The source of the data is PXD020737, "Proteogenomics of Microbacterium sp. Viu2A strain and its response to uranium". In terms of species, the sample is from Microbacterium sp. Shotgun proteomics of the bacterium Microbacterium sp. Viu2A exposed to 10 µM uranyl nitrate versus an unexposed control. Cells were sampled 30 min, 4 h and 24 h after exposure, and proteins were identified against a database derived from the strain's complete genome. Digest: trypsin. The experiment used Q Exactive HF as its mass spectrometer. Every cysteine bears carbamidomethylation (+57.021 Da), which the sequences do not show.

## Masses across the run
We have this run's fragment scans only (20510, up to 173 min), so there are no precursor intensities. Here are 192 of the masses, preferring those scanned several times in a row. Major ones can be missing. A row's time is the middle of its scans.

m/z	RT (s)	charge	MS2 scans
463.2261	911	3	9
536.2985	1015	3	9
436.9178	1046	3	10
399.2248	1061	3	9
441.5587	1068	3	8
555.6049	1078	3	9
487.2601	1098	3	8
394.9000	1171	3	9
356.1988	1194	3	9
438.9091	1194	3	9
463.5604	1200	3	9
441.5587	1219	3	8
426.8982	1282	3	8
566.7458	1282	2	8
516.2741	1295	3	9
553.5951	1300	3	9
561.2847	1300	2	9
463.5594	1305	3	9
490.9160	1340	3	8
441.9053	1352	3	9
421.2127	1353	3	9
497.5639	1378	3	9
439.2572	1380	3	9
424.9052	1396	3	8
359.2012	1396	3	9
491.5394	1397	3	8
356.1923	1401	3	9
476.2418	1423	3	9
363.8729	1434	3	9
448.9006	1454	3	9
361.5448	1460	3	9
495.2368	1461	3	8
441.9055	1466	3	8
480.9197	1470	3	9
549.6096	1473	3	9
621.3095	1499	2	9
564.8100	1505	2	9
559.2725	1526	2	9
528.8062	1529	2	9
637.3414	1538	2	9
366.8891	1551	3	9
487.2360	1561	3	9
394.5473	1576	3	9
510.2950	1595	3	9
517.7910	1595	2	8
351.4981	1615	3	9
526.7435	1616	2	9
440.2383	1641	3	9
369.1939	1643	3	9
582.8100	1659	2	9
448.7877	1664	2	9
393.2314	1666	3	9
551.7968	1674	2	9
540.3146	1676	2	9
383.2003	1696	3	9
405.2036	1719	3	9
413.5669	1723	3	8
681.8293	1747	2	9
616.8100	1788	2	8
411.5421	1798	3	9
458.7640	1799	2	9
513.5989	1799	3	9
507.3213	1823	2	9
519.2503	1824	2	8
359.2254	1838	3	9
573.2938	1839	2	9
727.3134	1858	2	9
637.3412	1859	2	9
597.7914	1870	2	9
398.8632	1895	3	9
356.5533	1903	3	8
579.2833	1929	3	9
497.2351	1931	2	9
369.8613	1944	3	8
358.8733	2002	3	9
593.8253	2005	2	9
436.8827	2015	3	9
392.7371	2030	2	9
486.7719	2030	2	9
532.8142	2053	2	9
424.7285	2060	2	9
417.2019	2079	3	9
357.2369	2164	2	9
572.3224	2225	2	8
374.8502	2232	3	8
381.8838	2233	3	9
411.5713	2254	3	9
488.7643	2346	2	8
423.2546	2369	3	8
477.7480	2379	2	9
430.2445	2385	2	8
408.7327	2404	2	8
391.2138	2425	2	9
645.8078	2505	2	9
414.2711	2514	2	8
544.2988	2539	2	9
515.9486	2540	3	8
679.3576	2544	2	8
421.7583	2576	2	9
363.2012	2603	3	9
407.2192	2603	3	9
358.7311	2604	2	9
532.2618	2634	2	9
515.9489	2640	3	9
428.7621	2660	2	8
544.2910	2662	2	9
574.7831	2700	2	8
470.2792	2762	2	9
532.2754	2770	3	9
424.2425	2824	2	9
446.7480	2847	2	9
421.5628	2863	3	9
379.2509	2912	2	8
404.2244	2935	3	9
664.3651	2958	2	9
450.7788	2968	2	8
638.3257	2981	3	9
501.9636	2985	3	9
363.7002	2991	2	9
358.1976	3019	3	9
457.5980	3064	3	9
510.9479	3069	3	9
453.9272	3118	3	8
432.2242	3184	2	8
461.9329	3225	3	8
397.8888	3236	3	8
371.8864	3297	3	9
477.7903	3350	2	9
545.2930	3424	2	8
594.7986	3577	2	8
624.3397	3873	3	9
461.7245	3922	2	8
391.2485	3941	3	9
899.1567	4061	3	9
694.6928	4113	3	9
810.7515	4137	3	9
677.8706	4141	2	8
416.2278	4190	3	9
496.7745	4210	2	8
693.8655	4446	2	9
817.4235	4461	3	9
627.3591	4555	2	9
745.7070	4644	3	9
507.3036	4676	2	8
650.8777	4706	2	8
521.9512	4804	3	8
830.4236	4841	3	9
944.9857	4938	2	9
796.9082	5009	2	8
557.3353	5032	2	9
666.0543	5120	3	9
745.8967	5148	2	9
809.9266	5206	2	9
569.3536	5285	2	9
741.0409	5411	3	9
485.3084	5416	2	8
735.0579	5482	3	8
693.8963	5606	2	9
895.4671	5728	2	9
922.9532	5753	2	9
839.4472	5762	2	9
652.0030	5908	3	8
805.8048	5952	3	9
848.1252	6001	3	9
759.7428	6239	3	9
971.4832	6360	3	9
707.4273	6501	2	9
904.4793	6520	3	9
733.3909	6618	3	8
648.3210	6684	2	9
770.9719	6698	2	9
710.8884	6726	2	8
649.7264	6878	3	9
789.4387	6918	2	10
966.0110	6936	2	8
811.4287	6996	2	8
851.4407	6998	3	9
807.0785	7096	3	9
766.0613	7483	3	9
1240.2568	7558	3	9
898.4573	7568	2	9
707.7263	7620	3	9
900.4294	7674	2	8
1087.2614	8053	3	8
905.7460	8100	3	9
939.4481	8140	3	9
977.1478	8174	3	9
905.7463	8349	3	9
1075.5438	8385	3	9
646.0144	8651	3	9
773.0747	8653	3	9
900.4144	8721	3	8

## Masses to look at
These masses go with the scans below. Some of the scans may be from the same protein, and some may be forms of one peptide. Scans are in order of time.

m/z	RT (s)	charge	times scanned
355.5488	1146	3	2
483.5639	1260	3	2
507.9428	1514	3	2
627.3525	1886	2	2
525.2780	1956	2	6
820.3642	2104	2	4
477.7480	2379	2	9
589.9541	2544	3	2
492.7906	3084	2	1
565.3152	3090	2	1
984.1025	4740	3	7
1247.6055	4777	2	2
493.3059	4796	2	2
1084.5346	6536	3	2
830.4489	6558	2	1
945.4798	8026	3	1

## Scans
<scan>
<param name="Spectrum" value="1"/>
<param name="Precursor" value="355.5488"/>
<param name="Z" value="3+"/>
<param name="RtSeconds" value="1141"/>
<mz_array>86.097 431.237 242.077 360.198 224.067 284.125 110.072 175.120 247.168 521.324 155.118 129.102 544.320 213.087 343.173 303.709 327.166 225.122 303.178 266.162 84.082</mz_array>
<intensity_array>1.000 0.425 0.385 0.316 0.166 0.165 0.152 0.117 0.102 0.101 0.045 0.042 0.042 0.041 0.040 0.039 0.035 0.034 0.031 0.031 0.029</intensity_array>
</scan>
Peak assignments: 175.120 y1, 303.178 y3, 360.198 y4, 431.237 y5, 544.320 y6, 266.162 b2, 521.324 b5, 343.173 y4-NH3, 84.082 K-NH3 immonium, 86.097 L/I immonium, 110.072 H immonium
ID: HKAALIAGGAR, very strong, 99%

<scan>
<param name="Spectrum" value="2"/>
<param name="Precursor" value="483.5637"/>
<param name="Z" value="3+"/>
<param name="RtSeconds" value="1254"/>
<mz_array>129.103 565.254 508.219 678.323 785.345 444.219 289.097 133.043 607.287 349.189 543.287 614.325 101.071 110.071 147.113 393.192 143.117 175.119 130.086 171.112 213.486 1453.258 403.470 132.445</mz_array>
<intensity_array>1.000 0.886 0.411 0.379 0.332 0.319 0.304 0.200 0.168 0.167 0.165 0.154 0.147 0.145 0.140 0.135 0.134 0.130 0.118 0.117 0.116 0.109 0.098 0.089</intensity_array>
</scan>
Peak assignments: 175.119 y1, 393.192 y3, 508.219 y4, 607.287 y5, 678.323 y6, 444.219 y4-CH4SO, 543.287 y5-CH4SO, 614.325 y6-CH4SO, 101.071 a2
ID: GAKEAADGAAVDAM[+15.9949]R, strong, 90%

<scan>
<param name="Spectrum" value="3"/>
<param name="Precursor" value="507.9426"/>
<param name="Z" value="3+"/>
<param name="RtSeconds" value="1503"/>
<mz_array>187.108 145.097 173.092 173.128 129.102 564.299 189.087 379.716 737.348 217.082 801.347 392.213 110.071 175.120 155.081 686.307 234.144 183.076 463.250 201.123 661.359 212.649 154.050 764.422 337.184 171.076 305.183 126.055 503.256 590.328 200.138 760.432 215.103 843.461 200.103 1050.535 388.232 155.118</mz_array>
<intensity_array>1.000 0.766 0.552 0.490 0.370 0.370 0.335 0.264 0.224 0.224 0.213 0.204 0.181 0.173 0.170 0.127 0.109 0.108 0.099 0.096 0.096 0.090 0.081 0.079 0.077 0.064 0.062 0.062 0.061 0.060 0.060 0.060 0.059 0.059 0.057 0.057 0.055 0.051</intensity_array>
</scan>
Peak assignments: 234.144 y2, 305.183 y3, 392.213 y4, 463.250 y5, 564.299 y6, 764.422 y8, 173.092 b2, 129.102 y1-H2O, 155.081 b2-H2O, 145.097 a2
ID: TATAKDGLTVTASASK, strong, 90%

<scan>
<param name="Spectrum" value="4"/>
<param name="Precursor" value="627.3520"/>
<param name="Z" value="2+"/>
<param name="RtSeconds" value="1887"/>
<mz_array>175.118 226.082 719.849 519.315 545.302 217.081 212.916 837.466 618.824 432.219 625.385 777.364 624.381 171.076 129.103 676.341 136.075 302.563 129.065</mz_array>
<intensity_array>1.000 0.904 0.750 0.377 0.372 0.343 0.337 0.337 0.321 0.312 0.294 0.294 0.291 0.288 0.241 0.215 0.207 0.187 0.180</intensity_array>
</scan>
Peak assignments: 175.118 y1, 519.315 y10²⁺, 217.081 b2
ID: TDSPARPGLIAR, weak, 60% or another sequence or form, weak, 40%

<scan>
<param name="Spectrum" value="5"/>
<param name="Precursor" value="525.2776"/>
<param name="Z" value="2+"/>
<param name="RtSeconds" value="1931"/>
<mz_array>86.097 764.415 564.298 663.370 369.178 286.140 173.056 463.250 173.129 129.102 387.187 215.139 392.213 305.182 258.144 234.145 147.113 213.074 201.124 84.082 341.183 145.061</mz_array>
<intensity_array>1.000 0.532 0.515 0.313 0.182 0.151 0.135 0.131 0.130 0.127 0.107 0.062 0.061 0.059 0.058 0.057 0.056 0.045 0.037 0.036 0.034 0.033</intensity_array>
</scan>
Compared with scan 3, the neutral mass is about 472.27 Da lighter. Recurring here: scan 3's y2, y3, y4, y5, y6 and y8.
Peak assignments: 147.113 y1, 234.145 y2, 305.182 y3, 392.213 y4, 463.250 y5, 564.298 y6, 663.370 y7, 764.415 y8, 173.056 b2, 286.140 b3, 387.187 b4, 129.102 y1-H2O, 369.178 b4-H2O, 145.061 a2, 258.144 a3, 173.129 int(TV-CO), 201.124 int(TV), 215.139 int(LT), 84.082 K-NH3 immonium, 86.097 L/I immonium
ID: DGLTVTASASK, very strong, 99%

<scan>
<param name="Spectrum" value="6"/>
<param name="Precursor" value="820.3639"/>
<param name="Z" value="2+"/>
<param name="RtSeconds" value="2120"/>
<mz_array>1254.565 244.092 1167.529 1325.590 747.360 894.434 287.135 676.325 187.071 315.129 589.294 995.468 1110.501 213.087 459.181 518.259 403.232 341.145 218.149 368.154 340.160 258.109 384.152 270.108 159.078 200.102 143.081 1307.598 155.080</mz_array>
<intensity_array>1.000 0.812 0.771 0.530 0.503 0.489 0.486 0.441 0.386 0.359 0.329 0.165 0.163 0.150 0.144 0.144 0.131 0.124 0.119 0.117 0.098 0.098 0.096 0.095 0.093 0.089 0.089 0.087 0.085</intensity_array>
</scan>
Peak assignments: 218.149 y2, 403.232 y4, 518.259 y5, 589.294 y6, 676.325 y7, 747.360 y8, 894.434 y9, 995.468 y10, 1110.501 y11, 1167.529 y12, 1254.565 y13, 1325.590 y14, 187.071 b2, 244.092 b3, 315.129 b4, 1307.598 y14-H2O, 368.154 b5-H2O, 159.078 a2, 287.135 a4, 143.081 int(AA), 200.102 int(GAA), 258.109 int(EGA)
ID: GEGAASGDTFASADNAAK, very strong, 99%

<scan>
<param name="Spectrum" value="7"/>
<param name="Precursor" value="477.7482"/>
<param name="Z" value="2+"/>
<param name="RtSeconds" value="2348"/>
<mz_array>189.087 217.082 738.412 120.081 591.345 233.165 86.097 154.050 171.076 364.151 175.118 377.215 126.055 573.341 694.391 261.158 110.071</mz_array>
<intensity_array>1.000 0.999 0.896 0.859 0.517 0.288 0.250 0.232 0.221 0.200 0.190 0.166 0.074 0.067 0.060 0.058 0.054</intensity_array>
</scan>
Peak assignments: 175.118 y1, 377.215 y3, 591.345 y5, 738.412 y6, 217.082 b2, 364.151 b3, 573.341 y5-H2O, 189.087 a2, 233.165 int(FL-CO), 261.158 int(FL), 86.097 L/I immonium, 120.081 F immonium
ID: SEFLTTTR, very strong, 99%

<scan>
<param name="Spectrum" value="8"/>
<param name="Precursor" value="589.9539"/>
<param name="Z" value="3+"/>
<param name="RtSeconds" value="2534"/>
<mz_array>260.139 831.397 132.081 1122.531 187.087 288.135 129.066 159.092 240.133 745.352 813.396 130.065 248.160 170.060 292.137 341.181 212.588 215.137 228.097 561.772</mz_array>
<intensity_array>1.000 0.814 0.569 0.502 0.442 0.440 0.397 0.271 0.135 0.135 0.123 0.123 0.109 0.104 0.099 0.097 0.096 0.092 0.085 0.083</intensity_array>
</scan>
Peak assignments: 248.160 y2, 831.397 y7, 1122.531 y10, 561.772 y10²⁺, 288.135 b2, 813.396 y7-H2O, 260.139 a2, 215.137 int(LT), 159.092 W immonium
ID: TWGSLTPGHPEYGHTK, strong, 90%

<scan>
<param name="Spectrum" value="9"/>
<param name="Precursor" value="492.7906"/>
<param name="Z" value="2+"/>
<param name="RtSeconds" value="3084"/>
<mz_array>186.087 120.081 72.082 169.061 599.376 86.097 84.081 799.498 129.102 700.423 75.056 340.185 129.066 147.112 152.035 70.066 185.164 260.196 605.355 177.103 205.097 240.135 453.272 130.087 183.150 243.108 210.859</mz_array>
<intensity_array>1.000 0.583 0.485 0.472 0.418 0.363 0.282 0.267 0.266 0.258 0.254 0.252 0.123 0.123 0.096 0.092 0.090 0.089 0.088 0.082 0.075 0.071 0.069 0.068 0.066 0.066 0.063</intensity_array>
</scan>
Peak assignments: 147.112 y1, 260.196 y2, 599.376 y5, 700.423 y6, 799.498 y7, 186.087 b2, 129.102 y1-H2O, 130.087 y1-NH3, 169.061 b2-NH3, 340.185 int(PLE), 453.272 int(PLEL), 70.066 P immonium, 72.082 V immonium, 84.081 K-NH3 immonium, 86.097 L/I immonium
ID: GQVTPLELK, very strong, 99%

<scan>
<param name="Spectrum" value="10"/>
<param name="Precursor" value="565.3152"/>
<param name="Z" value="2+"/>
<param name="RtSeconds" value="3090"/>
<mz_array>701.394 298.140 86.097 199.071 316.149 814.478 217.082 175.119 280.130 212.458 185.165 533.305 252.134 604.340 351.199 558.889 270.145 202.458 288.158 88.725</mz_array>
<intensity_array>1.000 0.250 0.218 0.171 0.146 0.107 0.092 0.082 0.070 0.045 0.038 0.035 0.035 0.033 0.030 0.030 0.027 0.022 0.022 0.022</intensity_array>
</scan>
Peak assignments: 175.119 y1, 533.305 y5, 604.340 y6, 701.394 y7, 351.199 y7²⁺, 814.478 y8, 217.082 b2, 316.149 b3, 199.071 b2-H2O, 298.140 b3-H2O, 288.158 a3, 86.097 L/I immonium
ID: ESVLPASVTAR, very strong, 99%

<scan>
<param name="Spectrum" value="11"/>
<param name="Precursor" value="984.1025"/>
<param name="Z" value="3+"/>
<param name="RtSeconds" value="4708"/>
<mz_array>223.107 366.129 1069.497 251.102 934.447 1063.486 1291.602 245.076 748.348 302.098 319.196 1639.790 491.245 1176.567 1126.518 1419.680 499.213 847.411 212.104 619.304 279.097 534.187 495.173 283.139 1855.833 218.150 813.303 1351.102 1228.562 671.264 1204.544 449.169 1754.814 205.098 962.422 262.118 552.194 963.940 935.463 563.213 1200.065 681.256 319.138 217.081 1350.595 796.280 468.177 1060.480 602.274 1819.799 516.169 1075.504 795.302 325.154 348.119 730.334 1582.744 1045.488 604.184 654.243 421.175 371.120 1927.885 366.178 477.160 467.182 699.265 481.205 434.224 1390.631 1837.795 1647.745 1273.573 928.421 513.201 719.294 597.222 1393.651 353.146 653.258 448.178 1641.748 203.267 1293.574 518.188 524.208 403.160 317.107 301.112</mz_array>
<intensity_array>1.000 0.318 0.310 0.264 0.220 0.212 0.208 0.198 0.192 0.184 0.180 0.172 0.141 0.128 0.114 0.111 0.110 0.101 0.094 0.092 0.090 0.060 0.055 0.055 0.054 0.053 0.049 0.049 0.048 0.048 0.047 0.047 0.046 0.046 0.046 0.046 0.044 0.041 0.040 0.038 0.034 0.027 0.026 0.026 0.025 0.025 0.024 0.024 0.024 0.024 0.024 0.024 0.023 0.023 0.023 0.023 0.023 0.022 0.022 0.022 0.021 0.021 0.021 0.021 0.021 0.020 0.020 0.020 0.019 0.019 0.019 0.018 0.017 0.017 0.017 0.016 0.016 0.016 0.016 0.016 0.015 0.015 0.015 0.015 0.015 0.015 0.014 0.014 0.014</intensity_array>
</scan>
Peak assignments: 218.150 y2, 319.196 y3, 434.224 y4, 491.245 y5, 619.304 y6, 748.348 y7, 847.411 y8, 934.447 y9, 1063.486 y10, 1176.567 y11, 1291.602 y12, 1419.680 y13, 1582.744 y14, 1639.790 y15, 1754.814 y16, 1855.833 y17, 928.421 y17²⁺, 963.940 y18²⁺, 1069.497 y20²⁺, 1126.518 y21²⁺, 1200.065 y22²⁺, 1228.562 y23²⁺, 1350.595 y25²⁺, 251.102 b2, 366.129 b3, 495.173 b4, 552.194 b5, 699.265 b6, 813.303 b7, 602.274 y6-NH3, 730.334 y7-H2O, 1045.488 y10-H2O, 1273.573 y12-H2O, 1060.480 y20-H2O²⁺, 348.119 b3-H2O, 477.160 b4-H2O, 534.187 b5-H2O, 681.256 b6-H2O, 795.302 b7-H2O, 796.280 b7-NH3, 223.107 a2, 671.264 a6, 205.098 int(GF), 212.104 int(NP), 217.081 int(TD), 245.076 int(DE), 262.118 int(FN), 279.097 int(YD), 283.139 int(PNA), 301.112 int(QGD), 302.098 int(DEG), 319.138 int(GFN), 449.169 int(DEGF), 499.213 int(PNATD), 1351.102 y25²⁺ isotope
ID: SYDEGFNPNATDGYKDIESVEQGDTAK, very strong, 99%

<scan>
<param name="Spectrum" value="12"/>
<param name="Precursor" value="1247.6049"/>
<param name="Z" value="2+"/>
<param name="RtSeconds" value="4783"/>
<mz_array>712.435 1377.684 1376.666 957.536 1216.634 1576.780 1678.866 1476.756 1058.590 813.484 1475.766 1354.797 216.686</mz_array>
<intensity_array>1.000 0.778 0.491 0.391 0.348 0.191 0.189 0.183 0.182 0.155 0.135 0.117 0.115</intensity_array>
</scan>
Peak assignments: 712.435 y6, 813.484 y7, 957.536 y9, 1058.590 y10, 1216.634 y12, 1376.666 y13, 1475.766 y14, 1576.780 y15
ID: SVDDLSAETTVCSATGSTPIQNIK, strong, 90%

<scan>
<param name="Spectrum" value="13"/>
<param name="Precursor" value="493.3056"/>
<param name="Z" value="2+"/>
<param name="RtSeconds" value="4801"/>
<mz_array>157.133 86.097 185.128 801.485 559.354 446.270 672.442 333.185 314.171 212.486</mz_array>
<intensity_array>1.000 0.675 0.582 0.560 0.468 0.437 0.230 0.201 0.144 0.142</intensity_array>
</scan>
Peak assignments: 333.185 y3, 446.270 y4, 559.354 y5, 672.442 y6, 801.485 y7, 185.128 b2, 314.171 b3, 157.133 a2, 86.097 L/I immonium
ID: AIELLLTGR, very strong, 99%

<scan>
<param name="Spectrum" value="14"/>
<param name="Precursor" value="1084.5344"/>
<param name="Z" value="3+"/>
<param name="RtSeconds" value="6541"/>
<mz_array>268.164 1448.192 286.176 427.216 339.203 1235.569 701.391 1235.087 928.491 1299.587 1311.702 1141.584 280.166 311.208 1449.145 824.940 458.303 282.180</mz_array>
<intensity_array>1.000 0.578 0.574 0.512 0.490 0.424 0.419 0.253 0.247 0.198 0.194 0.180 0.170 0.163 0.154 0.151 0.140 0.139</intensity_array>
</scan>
Peak assignments: 701.391 y7, 824.940 y15²⁺, 1235.087 y21²⁺, 1448.192 y25²⁺, 286.176 b3, 268.164 b3-H2O, 339.203 b4-H2O, 282.180 int(LPA), 427.216 int(PSLE)
ID: VVSAPSLEWFDEQDAEYRESVLPASVTAR, weak, 60% or another sequence or form, weak, 40%

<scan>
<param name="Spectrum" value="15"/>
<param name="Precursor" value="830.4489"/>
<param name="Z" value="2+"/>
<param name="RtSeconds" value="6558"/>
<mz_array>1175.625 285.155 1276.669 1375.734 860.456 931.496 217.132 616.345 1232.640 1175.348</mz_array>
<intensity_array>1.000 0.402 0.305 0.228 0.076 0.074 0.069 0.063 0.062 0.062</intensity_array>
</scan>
Peak assignments: 616.345 y5, 860.456 y7, 931.496 y8, 1175.625 y10, 1276.669 y11, 1375.734 y12, 285.155 b3
ID: QGVVTPFAMIALQER, strong, 90%

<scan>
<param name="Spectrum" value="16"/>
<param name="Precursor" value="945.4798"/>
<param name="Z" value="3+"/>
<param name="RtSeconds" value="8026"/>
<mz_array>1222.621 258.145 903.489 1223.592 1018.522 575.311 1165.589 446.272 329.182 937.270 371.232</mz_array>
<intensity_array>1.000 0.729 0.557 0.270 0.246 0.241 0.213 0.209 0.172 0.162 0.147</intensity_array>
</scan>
Peak assignments: 446.272 y4, 575.311 y5, 903.489 y9, 1018.522 y10, 1165.589 y11, 1222.621 y12, 258.145 b3, 371.232 b4, 1223.592 y25-H2O²⁺, 329.182 int(GSAI)
ID: SVAIAPAEVEGAFAEGIGFDGSAIEGLTR, strong, 85% or another sequence or form, very weak, 15%

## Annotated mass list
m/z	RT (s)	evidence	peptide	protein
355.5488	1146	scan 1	HKAALIAGGAR	hisS
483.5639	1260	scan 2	GAKEAADGAAVDAM[+15.9949]R	glpX
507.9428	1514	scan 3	TATAKDGLTVTASASK	Htaa domain-containing protein (A0AAD3X0I5)
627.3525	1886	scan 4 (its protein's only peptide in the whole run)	TDSPARPGLIAR (uncertain)	YihY/virulence factor BrkB family protein (A0AAJ5SEQ2), if the peptide is right (rests on one peptide)
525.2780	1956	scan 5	DGLTVTASASK	Htaa domain-containing protein (A0AAD3X0I5)
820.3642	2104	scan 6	GEGAASGDTFASADNAAK	Transketolase (A0AAD4A0F8)
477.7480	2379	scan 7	SEFLTTTR	typA
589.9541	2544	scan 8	TWGSLTPGHPEYGHTK	Transketolase (A0AAD4A0F8)
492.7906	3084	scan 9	GQVTPLELK	glnA
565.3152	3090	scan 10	ESVLPASVTAR	Transketolase (A0AAD4A0F8)
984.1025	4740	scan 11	SYDEGFNPNATDGYKDIESVEQGDTAK	ABC transporter family substrate-binding protein (A0AAD4A024)
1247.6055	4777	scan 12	SVDDLSAETTVCSATGSTPIQNIK	ABC transporter substrate-binding protein (A0A4Y4B383)
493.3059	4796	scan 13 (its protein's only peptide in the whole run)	AIELLLTGR	Enoyl-CoA hydratase/isomerase family protein (A0ACD4B965) (rests on one peptide)
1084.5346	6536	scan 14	VVSAPSLEWFDEQDAEYRESVLPASVTAR (uncertain)	Transketolase (A0AAD4A0F8), if the peptide is right
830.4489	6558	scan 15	QGVVTPFAMIALQER	typA
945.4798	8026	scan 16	SVAIAPAEVEGAFAEGIGFDGSAIEGLTR	glnA

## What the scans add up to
- Scans 3 and 5: 2 peptides of Htaa domain-containing protein (F6W70_11720, A0AAD3X0I5, Microbacterium maritypicum). These scans cover residues 368-383 of its 1398 residues.
- Scans 6, 8 and 10: 3 peptides of Transketolase (F6W70_09390, A0AAD4A0F8, Microbacterium maritypicum). These scans cover residues 98-113, 551-568 and 629-639 of its 703 residues. Scan 14 may belong here too.
- Scans 7 and 15: 2 peptides of Translational GTPase TypA (typA, A0ACD4B2Q7, Microbacterium maritypicum). These scans cover residues 480-487 and 519-533 of its 637 residues.
- Scans 9 and 16: 2 peptides of Type I glutamate--ammonia ligase (glnA, A0ACD4BAU1, Microbacterium maritypicum). These scans cover residues 33-61 and 431-439 of its 445 residues.